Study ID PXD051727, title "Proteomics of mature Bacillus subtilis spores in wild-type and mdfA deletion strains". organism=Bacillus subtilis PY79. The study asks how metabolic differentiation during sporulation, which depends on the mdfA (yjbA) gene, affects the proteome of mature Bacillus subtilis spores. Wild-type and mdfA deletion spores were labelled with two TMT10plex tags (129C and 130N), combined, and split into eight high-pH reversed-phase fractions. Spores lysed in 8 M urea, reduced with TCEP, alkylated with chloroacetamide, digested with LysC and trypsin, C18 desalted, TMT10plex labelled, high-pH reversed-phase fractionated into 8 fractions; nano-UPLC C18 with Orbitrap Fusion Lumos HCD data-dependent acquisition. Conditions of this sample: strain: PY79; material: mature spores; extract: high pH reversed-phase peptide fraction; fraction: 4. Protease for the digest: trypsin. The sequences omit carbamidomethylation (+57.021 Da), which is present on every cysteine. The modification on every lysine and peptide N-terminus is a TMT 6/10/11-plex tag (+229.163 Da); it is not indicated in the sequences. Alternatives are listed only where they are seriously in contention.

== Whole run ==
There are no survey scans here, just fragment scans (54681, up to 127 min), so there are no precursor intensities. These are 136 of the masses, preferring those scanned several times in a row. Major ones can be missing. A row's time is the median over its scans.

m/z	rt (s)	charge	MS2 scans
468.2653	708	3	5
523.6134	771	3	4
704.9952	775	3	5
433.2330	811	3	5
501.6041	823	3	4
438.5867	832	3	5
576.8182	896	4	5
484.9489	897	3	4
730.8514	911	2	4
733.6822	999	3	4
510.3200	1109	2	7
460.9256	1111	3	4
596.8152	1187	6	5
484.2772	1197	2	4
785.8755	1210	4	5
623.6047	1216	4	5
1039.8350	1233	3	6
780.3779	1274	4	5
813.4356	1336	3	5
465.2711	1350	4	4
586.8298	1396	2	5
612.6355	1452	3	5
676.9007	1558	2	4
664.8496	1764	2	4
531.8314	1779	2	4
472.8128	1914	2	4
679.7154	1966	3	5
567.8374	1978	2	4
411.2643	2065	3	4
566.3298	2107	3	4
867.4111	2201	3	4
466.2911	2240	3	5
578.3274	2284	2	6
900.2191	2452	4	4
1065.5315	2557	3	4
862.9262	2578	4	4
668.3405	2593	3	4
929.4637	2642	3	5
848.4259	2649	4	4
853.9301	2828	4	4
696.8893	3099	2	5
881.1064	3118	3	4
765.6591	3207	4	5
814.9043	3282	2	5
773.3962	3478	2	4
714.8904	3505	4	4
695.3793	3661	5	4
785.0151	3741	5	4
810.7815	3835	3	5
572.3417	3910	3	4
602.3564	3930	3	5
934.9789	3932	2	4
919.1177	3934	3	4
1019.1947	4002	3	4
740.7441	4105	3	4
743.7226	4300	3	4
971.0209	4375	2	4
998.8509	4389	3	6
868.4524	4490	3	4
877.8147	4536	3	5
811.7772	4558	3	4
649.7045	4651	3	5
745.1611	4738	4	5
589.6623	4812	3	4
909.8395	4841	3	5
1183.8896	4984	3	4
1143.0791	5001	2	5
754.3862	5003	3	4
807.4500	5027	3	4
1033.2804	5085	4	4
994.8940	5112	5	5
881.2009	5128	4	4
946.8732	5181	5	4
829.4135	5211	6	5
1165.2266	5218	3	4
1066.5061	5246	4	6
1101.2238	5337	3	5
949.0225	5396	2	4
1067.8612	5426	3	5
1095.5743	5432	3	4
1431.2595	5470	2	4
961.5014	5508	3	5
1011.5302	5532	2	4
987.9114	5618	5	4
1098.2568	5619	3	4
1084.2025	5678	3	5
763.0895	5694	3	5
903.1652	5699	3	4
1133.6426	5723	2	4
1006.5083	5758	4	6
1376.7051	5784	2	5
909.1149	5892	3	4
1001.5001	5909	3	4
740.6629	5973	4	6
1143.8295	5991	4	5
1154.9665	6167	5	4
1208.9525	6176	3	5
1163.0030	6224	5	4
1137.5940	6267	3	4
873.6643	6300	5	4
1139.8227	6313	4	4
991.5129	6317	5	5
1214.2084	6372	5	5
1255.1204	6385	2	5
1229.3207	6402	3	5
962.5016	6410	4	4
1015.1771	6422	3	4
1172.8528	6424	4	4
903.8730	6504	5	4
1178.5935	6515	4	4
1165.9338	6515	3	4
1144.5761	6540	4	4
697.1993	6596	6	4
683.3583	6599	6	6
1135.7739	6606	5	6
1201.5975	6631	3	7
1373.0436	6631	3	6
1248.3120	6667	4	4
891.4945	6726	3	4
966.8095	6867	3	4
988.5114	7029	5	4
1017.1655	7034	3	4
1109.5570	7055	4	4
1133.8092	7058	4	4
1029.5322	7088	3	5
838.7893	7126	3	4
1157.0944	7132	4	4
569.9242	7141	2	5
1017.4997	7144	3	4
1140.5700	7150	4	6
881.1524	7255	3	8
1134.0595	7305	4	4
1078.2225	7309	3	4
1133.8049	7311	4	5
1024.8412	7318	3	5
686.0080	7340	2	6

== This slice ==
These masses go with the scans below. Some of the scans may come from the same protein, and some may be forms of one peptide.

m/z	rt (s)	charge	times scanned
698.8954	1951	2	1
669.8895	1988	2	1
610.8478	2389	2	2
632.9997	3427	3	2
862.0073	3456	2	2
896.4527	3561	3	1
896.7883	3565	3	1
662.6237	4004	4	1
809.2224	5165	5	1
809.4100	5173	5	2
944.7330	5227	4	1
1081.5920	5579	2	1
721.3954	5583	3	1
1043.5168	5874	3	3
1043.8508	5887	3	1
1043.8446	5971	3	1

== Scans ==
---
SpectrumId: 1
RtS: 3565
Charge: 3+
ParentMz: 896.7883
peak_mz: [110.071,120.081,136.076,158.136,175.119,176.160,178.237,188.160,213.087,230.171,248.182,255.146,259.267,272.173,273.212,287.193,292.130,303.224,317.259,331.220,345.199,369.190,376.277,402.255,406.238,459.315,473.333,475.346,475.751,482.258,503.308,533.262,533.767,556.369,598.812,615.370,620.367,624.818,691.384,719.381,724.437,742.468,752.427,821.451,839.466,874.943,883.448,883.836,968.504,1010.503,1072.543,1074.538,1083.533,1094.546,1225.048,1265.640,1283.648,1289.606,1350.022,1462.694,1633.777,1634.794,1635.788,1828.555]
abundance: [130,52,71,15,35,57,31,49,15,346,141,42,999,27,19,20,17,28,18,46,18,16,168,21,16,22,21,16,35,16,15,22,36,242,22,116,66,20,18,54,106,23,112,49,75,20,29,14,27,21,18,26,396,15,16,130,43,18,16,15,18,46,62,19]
Match: GLTGGHSEDLSYYGDVSVPM(ox)K as its M+2 isotope
Probability: 0.98
Fragment annotation:
376.28  y1
620.37  y3
287.19  b1
615.37  b5
752.43  b6
839.47  b7
968.50  b8
1083.53  b9
598.81  b10++
1283.65  b11
459.32  y2-CH4SO
556.37  y3-CH4SO
742.47  y5-CH4SO
821.45  b7-H2O
475.75  b8-H2O++
533.26  b9-H2O++
1265.64  b11-H2O
473.33  a3
724.44  a6
110.07  H immonium
136.08  Y immonium
230.17  intact tag
533.77  b9-H2O++ isotope

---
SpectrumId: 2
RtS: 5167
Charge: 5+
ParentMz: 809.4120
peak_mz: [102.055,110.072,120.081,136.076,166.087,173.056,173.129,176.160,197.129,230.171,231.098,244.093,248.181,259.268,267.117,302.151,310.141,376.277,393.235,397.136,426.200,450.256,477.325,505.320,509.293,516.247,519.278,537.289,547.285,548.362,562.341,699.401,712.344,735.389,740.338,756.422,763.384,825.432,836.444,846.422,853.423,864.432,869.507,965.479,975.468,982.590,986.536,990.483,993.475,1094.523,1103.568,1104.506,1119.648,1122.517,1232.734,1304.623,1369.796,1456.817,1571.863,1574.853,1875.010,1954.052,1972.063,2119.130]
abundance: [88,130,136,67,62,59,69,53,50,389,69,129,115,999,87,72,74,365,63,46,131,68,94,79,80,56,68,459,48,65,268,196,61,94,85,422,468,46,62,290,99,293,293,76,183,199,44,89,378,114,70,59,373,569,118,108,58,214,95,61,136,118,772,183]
Match: YGSPETEEISLN(deam)GAVM(ox)FPGFVDSHLHLIGHGEK
Probability: 0.75
Also possible: YGSPETEEISLNGAVM(ox)FPGFVDSHLHLIGHGEK as its M+1 isotope, 0.15
The extra dalton could be deamidation or an isotope peak.
Fragment annotation under the best match:
376.28  y1
505.32  y2
562.34  y3
699.40  y4
756.42  y5
869.51  y6
982.59  y7
1119.65  y8
1232.73  y9
1369.80  y10
1456.82  y11
1571.86  y12
1875.01  y15
1972.06  y16
986.54  y16++
2119.13  y17
393.24  b1
450.26  b2
537.29  b3
763.38  b5
864.43  b6
993.48  b7
1122.52  b8
1954.05  y16-H2O
519.28  b3-H2O
846.42  b6-H2O
975.47  b7-H2O
1104.51  b8-H2O
1304.62  b10-H2O
509.29  a3
735.39  a5
965.48  a7
1094.52  a8
173.06  int. N(deam)G
231.10  int. ET
244.09  int. N(deam)GA
302.15  int. FPG
516.25  int. PGFVD
102.06  E immonium
110.07  H immonium
120.08  F immonium
136.08  Y immonium
230.17  intact tag

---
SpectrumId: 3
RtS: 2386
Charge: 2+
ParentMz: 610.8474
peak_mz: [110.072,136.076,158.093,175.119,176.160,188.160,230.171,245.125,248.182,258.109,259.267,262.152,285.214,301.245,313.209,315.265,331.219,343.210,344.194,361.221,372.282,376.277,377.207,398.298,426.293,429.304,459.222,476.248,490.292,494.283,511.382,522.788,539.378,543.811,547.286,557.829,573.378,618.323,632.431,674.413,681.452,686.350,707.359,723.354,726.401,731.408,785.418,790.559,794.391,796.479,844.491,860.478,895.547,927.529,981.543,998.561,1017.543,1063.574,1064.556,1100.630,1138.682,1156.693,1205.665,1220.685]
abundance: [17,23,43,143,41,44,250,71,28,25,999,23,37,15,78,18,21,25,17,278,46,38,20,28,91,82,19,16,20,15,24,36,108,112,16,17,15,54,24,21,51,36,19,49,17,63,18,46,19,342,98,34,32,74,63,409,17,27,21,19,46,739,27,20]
Match: M(ox)LIAADVSR
Probability: 0.99
Fragment annotation:
175.12  y1
262.15  y2
361.22  y3
476.25  y4
547.29  y5
618.32  y6
731.41  y7
844.49  y8
377.21  b1
490.29  b2
674.41  b4
860.48  b6
158.09  y1-NH3
245.13  y2-NH3
343.21  y3-H2O
344.19  y3-NH3
459.22  y4-NH3
426.29  b2-CH4SO
539.38  b3-CH4SO
681.45  b5-CH4SO
796.48  b6-CH4SO
895.55  b7-CH4SO
1220.69  p
230.17  intact tag

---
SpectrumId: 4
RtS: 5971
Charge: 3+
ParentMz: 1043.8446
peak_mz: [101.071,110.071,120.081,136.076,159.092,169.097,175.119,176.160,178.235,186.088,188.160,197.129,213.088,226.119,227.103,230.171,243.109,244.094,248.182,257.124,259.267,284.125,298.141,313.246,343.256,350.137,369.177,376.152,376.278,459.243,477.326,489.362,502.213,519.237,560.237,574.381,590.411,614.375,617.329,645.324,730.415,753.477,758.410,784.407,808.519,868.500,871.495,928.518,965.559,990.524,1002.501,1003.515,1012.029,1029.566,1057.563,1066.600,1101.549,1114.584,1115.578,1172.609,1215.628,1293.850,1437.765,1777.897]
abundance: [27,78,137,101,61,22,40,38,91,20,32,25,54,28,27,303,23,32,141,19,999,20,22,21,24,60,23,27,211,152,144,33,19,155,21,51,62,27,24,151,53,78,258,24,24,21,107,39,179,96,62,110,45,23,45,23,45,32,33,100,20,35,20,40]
Match: NDWLIGEGWNEN(deam)QFETPDYLTK as its M+1 isotope
Probability: 0.35
Also possible: NDWLIGEGWN(deam)ENQFETPDYLTK as its M+1 isotope, 0.30; NDWLIGEGWN(deam)EN(deam)QFETPDYLTK, 0.15; another sequence or form, 0.20
The extra dalton could be deamidation or an isotope peak.
Fragment annotation under the best match:
376.28  y1
477.33  y2
590.41  y3
753.48  y4
868.50  y5
965.56  y6
1066.60  y7
459.24  b2
645.32  b3
758.41  b4
871.50  b5
928.52  b6
1057.56  b7
1114.58  b8
784.41  y11-H2O++
617.33  a3
730.42  a4
1029.57  a7
244.09  int. GEG
376.15  int. PDY
101.07  Q immonium
120.08  F immonium
136.08  Y immonium
159.09  W immonium
230.17  intact tag
1115.58  b8 isotope

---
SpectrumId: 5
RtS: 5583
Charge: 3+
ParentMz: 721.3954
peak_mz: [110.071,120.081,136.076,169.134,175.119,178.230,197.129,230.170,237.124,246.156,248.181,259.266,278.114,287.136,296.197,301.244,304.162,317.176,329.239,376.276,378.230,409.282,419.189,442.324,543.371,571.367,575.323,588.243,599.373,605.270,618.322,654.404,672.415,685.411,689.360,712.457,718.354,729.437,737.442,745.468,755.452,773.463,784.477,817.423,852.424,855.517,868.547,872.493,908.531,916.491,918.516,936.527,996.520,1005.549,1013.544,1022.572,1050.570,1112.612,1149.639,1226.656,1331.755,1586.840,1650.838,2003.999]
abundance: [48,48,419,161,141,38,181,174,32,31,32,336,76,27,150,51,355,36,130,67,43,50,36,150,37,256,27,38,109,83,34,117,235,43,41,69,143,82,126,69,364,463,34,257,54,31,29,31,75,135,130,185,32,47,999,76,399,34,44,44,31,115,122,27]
Match: VLETTYNVPVVLWDER
Probability: 0.99
Fragment annotation:
175.12  y1
304.16  y2
419.19  y3
605.27  y4
718.35  y5
817.42  y6
916.49  y7
1013.54  y8
1112.61  y9
1226.66  y10
329.24  b1
442.32  b2
571.37  b3
672.42  b4
773.46  b5
936.53  b6
1050.57  b7
1149.64  b8
287.14  y2-NH3
588.24  y4-NH3
996.52  y8-NH3
852.42  y14-NH3++
654.40  b4-H2O
755.45  b5-H2O
918.52  b6-H2O
301.24  a1
543.37  a3
745.47  a5
908.53  a6
1022.57  a7
169.13  int. VP-CO
197.13  int. VP
278.11  int. YN
296.20  int. VPV
409.28  int. PVVL
136.08  Y immonium
230.17  intact tag

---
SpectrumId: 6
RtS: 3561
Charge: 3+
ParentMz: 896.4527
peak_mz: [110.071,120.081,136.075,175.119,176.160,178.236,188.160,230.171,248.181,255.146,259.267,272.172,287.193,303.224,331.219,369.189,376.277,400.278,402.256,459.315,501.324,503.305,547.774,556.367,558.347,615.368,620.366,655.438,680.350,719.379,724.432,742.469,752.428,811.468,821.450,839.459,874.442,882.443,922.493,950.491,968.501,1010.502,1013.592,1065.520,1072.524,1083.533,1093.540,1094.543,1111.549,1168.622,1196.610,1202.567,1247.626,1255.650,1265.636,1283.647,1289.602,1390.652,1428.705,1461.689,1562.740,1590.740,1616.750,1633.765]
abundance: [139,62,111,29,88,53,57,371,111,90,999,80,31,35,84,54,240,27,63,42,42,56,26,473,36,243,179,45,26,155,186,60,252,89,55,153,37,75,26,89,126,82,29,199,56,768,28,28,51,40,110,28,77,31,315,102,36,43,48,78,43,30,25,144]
Match: GLTGGHSEDLSYYGDVSVPM(ox)K as its M+1 isotope
Probability: 0.99
Fragment annotation:
376.28  y1
620.37  y3
287.19  b1
400.28  b2
501.32  b3
558.35  b4
615.37  b5
752.43  b6
839.46  b7
968.50  b8
1083.53  b9
1196.61  b10
1283.65  b11
459.32  y2-CH4SO
556.37  y3-CH4SO
655.44  y4-CH4SO
742.47  y5-CH4SO
1013.59  y8-CH4SO
821.45  b7-H2O
950.49  b8-H2O
1065.52  b9-H2O
1265.64  b11-H2O
1428.71  b12-H2O
724.43  a6
811.47  a7
1168.62  a10
1255.65  a11
110.07  H immonium
136.08  Y immonium
230.17  intact tag

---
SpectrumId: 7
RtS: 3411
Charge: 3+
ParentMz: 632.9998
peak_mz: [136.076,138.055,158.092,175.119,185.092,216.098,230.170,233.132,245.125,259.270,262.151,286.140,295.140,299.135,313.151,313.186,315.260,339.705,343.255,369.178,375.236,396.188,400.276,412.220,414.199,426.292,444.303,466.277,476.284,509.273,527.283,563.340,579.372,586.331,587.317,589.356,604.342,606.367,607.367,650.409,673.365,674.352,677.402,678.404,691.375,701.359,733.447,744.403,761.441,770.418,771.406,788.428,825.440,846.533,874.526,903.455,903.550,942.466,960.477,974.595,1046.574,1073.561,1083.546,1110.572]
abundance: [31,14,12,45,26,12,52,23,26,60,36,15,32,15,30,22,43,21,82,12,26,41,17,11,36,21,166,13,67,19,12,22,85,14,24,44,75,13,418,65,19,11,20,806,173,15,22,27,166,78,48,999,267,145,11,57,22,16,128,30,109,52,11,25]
Match: unassigned

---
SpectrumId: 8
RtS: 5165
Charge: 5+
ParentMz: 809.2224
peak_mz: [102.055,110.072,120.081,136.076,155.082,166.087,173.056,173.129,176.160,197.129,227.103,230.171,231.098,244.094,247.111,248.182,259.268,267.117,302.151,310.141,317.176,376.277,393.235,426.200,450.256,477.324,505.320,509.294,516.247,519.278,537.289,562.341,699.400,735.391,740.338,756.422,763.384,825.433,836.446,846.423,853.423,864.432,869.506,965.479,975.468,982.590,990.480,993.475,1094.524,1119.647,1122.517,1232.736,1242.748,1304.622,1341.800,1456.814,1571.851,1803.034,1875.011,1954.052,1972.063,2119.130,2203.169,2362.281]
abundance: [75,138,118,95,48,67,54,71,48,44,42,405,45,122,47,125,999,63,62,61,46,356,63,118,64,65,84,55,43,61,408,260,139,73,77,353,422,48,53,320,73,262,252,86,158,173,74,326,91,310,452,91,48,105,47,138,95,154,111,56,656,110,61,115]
Match: YGSPETEEISLNGAVM(ox)FPGFVDSHLHLIGHGEK
Probability: 0.90
Fragment annotation:
376.28  y1
505.32  y2
562.34  y3
699.40  y4
756.42  y5
869.51  y6
982.59  y7
1119.65  y8
1232.74  y9
1456.81  y11
1571.85  y12
1875.01  y15
1972.06  y16
2119.13  y17
393.24  b1
450.26  b2
537.29  b3
763.38  b5
864.43  b6
993.48  b7
1122.52  b8
1954.05  y16-H2O
519.28  b3-H2O
846.42  b6-H2O
975.47  b7-H2O
1304.62  b10-H2O
509.29  a3
735.39  a5
965.48  a7
1094.52  a8
155.08  int. PG
227.10  int. PE
231.10  int. ET
247.11  int. VM(ox)
302.15  int. FPG
516.25  int. PGFVD
102.06  E immonium
110.07  H immonium
120.08  F immonium
136.08  Y immonium
230.17  intact tag

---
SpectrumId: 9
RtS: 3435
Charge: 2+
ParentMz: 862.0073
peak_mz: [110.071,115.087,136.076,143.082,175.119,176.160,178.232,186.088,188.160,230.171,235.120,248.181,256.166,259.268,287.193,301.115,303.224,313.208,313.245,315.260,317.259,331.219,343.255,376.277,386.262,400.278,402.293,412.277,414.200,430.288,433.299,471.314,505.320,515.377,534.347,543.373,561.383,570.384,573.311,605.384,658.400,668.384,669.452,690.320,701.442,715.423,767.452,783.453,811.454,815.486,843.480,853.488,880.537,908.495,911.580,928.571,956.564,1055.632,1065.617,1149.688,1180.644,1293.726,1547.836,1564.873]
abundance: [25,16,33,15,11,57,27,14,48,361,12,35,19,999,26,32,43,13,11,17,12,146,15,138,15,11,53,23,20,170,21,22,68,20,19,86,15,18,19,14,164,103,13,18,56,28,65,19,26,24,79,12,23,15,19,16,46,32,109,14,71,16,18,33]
Match: TVIN(deam)GQIVYEK
Probability: 0.99
Fragment annotation:
376.28  y1
505.32  y2
668.38  y3
767.45  y4
880.54  y5
1065.62  y7
1180.64  y8
1293.73  y9
331.22  b1
430.29  b2
543.37  b3
658.40  b4
715.42  b5
843.48  b6
956.56  b7
1055.63  b8
412.28  b2-H2O
303.22  a1
402.29  a2
515.38  a3
815.49  a6
928.57  a7
853.49  p-NH3++
186.09  int. GQ
301.12  int. N(deam)GQ
414.20  int. IN(deam)GQ
136.08  Y immonium
230.17  intact tag

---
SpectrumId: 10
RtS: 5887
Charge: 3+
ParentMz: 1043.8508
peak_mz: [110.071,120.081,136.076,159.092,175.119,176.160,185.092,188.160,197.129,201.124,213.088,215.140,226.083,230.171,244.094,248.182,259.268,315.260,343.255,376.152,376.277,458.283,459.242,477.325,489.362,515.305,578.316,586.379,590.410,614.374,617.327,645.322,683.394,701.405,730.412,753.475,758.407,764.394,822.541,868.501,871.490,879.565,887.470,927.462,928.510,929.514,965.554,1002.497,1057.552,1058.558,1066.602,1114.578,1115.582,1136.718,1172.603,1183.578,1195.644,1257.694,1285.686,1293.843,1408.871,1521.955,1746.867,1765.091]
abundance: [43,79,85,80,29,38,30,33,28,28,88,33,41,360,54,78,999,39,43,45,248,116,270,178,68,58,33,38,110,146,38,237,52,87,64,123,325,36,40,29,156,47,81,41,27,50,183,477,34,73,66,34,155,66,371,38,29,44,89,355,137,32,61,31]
Match: NDWLIGEGWNENQFETPDYLTK as its M+2 isotope
Probability: 0.40
Also possible: NDWLIGEGWNEN(deam)QFETPDYLTK as its M+1 isotope, 0.25; NDWLIGEGWN(deam)ENQFETPDYLTK as its M+1 isotope, 0.25; NDWLIGEGWNENQ(deam)FETPDYLTK as its M+1 isotope, 0.05
The extra dalton could be deamidation or an isotope peak.
Fragment annotation under the best match:
376.28  y1
477.33  y2
590.41  y3
753.48  y4
868.50  y5
965.55  y6
1066.60  y7
1195.64  y8
459.24  b2
645.32  b3
758.41  b4
871.49  b5
928.51  b6
1057.55  b7
1114.58  b8
617.33  a3
730.41  a4
226.08  int. GEG-H2O
244.09  int. GEG
376.15  int. PDY
120.08  F immonium
136.08  Y immonium
159.09  W immonium
230.17  intact tag
929.51  b6 isotope
1058.56  b7 isotope
1115.58  b8 isotope

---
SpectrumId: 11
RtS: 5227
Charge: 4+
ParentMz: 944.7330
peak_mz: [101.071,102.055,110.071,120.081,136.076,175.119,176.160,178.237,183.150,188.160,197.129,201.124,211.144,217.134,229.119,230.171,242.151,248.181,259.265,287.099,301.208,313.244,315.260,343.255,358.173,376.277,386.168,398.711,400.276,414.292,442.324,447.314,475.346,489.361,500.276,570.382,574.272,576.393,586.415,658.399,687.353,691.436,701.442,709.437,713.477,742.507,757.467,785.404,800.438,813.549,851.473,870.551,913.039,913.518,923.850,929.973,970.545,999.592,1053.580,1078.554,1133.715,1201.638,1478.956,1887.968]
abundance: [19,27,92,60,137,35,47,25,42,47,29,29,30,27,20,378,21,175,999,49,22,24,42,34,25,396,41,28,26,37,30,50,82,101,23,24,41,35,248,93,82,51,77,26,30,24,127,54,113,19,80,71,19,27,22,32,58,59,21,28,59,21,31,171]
Match: AIWHGGFIYTM(ox)LEEGDRTEAVYVEDGVIK as its M+3 isotope
Probability: 0.55
Also possible: another sequence or form, 0.45
Fragment annotation:
376.28  y1
489.36  y2
301.21  b1
414.29  b2
851.47  b6
102.06  E immonium
110.07  H immonium
120.08  F immonium
136.08  Y immonium
230.17  intact tag

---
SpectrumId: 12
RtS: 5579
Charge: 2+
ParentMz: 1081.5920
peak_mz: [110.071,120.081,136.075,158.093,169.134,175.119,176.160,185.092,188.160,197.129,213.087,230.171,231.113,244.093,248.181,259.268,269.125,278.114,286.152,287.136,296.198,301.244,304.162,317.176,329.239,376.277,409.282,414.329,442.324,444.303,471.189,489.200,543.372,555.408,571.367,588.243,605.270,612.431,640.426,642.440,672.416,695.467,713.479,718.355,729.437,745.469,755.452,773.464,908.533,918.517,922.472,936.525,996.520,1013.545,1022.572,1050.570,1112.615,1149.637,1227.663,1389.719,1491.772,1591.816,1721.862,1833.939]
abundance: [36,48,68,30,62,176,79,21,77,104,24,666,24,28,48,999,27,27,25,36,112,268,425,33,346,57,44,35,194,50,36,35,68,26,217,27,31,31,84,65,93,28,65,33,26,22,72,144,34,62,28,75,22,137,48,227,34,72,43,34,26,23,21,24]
The same neutral mass as scan 5, at another charge and at about the same time. Shared peaks include scan 5's b7, b8, y1, y2, y4, y5, y8 and y9.
Match: VLETTYNVPVVLWDER
Probability: 0.99
Fragment annotation:
175.12  y1
304.16  y2
605.27  y4
718.36  y5
1013.55  y8
1112.62  y9
1389.72  y11
1591.82  y13
1833.94  y15
329.24  b1
442.32  b2
571.37  b3
672.42  b4
773.46  b5
936.53  b6
1050.57  b7
1149.64  b8
158.09  y1-NH3
286.15  y2-H2O
287.14  y2-NH3
588.24  y4-NH3
996.52  y8-NH3
755.45  b5-H2O
918.52  b6-H2O
301.24  a1
414.33  a2
543.37  a3
745.47  a5
908.53  a6
1022.57  a7
169.13  int. VP-CO
197.13  int. VP
278.11  int. YN
296.20  int. VPV
409.28  int. PVVL
136.08  Y immonium
230.17  intact tag

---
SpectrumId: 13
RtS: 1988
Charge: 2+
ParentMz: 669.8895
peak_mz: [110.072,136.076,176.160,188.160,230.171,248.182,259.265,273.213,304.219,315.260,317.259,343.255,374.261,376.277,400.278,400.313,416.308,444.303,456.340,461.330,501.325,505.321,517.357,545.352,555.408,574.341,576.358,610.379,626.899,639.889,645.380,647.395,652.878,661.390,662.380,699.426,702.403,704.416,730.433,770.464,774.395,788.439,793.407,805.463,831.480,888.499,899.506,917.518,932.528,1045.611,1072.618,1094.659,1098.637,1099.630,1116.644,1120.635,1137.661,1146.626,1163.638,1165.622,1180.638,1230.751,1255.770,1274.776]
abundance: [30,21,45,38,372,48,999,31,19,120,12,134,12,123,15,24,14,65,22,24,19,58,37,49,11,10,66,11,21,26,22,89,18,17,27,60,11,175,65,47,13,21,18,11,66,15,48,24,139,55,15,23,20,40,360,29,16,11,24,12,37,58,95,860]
Match: LTTM(ox)AAEK
Probability: 0.99
Fragment annotation:
376.28  y1
505.32  y2
576.36  y3
647.40  y4
343.26  b1
444.30  b2
545.35  b3
730.43  y5-CH4SO
831.48  y6-CH4SO
932.53  y7-CH4SO
699.43  b5-CH4SO
770.46  b6-CH4SO
899.51  b7-CH4SO
315.26  a1
416.31  a2
517.36  a3
230.17  intact tag

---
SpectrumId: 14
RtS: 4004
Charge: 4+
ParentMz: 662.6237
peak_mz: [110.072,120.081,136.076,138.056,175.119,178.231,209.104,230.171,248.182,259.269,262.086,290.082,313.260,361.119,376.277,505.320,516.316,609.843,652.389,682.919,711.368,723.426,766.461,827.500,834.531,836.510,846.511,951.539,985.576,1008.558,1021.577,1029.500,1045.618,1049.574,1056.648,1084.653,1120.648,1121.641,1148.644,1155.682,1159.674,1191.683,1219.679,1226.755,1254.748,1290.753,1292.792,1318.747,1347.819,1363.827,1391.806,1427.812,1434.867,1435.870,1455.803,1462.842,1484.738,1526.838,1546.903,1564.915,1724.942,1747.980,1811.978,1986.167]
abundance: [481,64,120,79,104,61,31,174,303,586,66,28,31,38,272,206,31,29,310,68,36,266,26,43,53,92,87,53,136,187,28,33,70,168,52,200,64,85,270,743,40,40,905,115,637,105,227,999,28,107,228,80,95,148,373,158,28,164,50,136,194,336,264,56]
Match: EKGM(ox)EVAVHAIGDLAFEK
Probability: 0.99
Fragment annotation:
376.28  y1
505.32  y2
652.39  y3
723.43  y4
836.51  y5
951.54  y6
1008.56  y7
1121.64  y8
1049.57  b5
1148.64  b6
1219.68  b7
1318.75  b8
1455.80  b9
1526.84  b10
1811.98  b13
985.58  b5-CH4SO
1155.68  b7-CH4SO
1254.75  b8-CH4SO
1391.81  b9-CH4SO
1462.84  b10-CH4SO
1747.98  b13-CH4SO
1021.58  a5
1120.65  a6
1191.68  a7
1290.75  a8
1427.81  a9
209.10  int. HA
110.07  H immonium
120.08  F immonium
230.17  intact tag

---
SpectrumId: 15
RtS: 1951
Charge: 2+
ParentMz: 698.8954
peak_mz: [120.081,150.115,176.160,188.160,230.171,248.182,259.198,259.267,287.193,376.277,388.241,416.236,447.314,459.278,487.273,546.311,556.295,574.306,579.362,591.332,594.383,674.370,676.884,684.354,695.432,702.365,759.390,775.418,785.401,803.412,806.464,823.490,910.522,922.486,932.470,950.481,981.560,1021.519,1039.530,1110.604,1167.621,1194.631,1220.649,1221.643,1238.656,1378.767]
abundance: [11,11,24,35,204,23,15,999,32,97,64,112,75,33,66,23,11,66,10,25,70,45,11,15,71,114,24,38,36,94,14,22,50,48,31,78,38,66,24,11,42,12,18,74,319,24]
Match: GEASQTFAK
Probability: 0.99
Fragment annotation:
376.28  y1
447.31  y2
594.38  y3
695.43  y4
823.49  y5
910.52  y6
981.56  y7
1110.60  y8
287.19  b1
416.24  b2
487.27  b3
574.31  b4
702.37  b5
803.41  b6
950.48  b7
1021.52  b8
806.46  y5-NH3
556.30  b4-H2O
684.35  b5-H2O
785.40  b6-H2O
932.47  b7-H2O
259.20  a1
388.24  a2
459.28  a3
546.31  a4
674.37  a5
775.42  a6
922.49  a7
120.08  F immonium
230.17  intact tag

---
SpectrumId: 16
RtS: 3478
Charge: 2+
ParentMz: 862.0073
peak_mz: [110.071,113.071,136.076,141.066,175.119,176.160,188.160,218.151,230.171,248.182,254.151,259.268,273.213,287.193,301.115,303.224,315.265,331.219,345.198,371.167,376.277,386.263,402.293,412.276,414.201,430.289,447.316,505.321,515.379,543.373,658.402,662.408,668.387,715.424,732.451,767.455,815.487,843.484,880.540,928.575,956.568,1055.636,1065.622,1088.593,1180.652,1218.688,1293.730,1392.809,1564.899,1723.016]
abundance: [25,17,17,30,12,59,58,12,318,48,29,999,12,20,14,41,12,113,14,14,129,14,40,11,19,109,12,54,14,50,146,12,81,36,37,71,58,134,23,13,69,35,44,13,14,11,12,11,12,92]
The same precursor as scan 9. The peaks in common include scan 9's y1, y2, y3, y4, y5, y7, y8 and y9.
Match: TVIN(deam)GQIVYEK
Probability: 0.99
Fragment annotation:
376.28  y1
505.32  y2
668.39  y3
767.46  y4
880.54  y5
1065.62  y7
1180.65  y8
1293.73  y9
1392.81  y10
331.22  b1
430.29  b2
543.37  b3
658.40  b4
715.42  b5
843.48  b6
956.57  b7
1055.64  b8
412.28  b2-H2O
303.22  a1
402.29  a2
515.38  a3
815.49  a6
928.58  a7
1723.02  p
301.12  int. N(deam)GQ
414.20  int. IN(deam)GQ
136.08  Y immonium
230.17  intact tag

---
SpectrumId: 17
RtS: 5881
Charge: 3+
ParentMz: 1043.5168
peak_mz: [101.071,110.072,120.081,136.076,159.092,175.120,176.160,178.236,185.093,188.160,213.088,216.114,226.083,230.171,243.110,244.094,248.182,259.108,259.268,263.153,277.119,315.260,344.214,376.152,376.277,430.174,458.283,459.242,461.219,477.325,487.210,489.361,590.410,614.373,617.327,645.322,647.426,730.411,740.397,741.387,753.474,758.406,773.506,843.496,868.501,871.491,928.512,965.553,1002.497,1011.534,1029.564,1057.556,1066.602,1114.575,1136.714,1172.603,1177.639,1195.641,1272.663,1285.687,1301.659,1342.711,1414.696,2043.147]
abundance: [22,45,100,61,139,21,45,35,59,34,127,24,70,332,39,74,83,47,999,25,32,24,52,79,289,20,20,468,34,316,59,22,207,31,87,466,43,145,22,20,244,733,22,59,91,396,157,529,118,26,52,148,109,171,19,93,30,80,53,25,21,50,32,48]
Match: NDWLIGEGWNENQFETPDYLTK as its M+1 isotope
Probability: 0.70
Also possible: NDWLIGEGWNEN(deam)QFETPDYLTK, 0.20; NDWLIGEGWNENQ(deam)FETPDYLTK, 0.05
The extra dalton could be deamidation or an isotope peak.
Fragment annotation under the best match:
376.28  y1
477.33  y2
590.41  y3
753.47  y4
868.50  y5
965.55  y6
1066.60  y7
1195.64  y8
1342.71  y9
344.21  b1
459.24  b2
645.32  b3
758.41  b4
871.49  b5
928.51  b6
1057.56  b7
1114.58  b8
1414.70  b10
1177.64  y8-H2O
740.40  b4-H2O
617.33  a3
730.41  a4
843.50  a5
1029.56  a7
185.09  int. PD-CO
213.09  int. PD
226.08  int. NE-H2O
243.11  int. NQ
244.09  int. NE
259.11  int. FE-H2O
277.12  int. FE
376.15  int. PDY
430.17  int. WNE
101.07  Q immonium
120.08  F immonium
136.08  Y immonium
159.09  W immonium
230.17  intact tag

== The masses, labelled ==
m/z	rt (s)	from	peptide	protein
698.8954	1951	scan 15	GEASQTFAK	yrrK
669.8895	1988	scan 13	LTTM(ox)AAEK	yrrK
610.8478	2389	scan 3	M(ox)LIAADVSR	yrrK
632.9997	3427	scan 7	unknown	-
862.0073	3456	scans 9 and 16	TVIN(deam)GQIVYEK	ytcJ
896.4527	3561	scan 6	GLTGGHSEDLSYYGDVSVPM(ox)K as its M+1 isotope	ytcJ
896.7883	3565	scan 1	GLTGGHSEDLSYYGDVSVPM(ox)K as its M+2 isotope	ytcJ
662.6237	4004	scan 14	EKGM(ox)EVAVHAIGDLAFEK	ytcJ
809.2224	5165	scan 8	YGSPETEEISLNGAVM(ox)FPGFVDSHLHLIGHGEK	ytcJ
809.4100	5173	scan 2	YGSPETEEISLN(deam)GAVM(ox)FPGFVDSHLHLIGHGEK (uncertain)	ytcJ
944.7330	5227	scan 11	AIWHGGFIYTM(ox)LEEGDRTEAVYVEDGVIK as its M+3 isotope (uncertain)	ytcJ, if the peptide is right
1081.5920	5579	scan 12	VLETTYNVPVVLWDER	yrrK
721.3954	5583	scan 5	VLETTYNVPVVLWDER	yrrK
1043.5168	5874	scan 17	NDWLIGEGWNENQFETPDYLTK as its M+1 isotope (uncertain)	ytcJ
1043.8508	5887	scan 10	NDWLIGEGWNENQFETPDYLTK as its M+2 isotope (uncertain)	ytcJ
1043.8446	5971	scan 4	NDWLIGEGWNEN(deam)QFETPDYLTK as its M+1 isotope (only a guess)	ytcJ, if the peptide is right

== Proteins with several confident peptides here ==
- Scans 1, 2, 6, 8, 9, 10, 14, 16 and 17: 5 peptides of Putative amidohydrolase YtcJ (ytcJ, O34355). These scans cover residues 43-75, 104-125, 218-238, 326-343 and 518-528 of its 529 residues. Scans 4 and 11 may belong here too.
- Scans 3, 5, 12, 13 and 15: 4 peptides of Putative pre-16S rRNA nuclease (yrrK, O34634). These scans cover residues 73-114 of its 138 residues.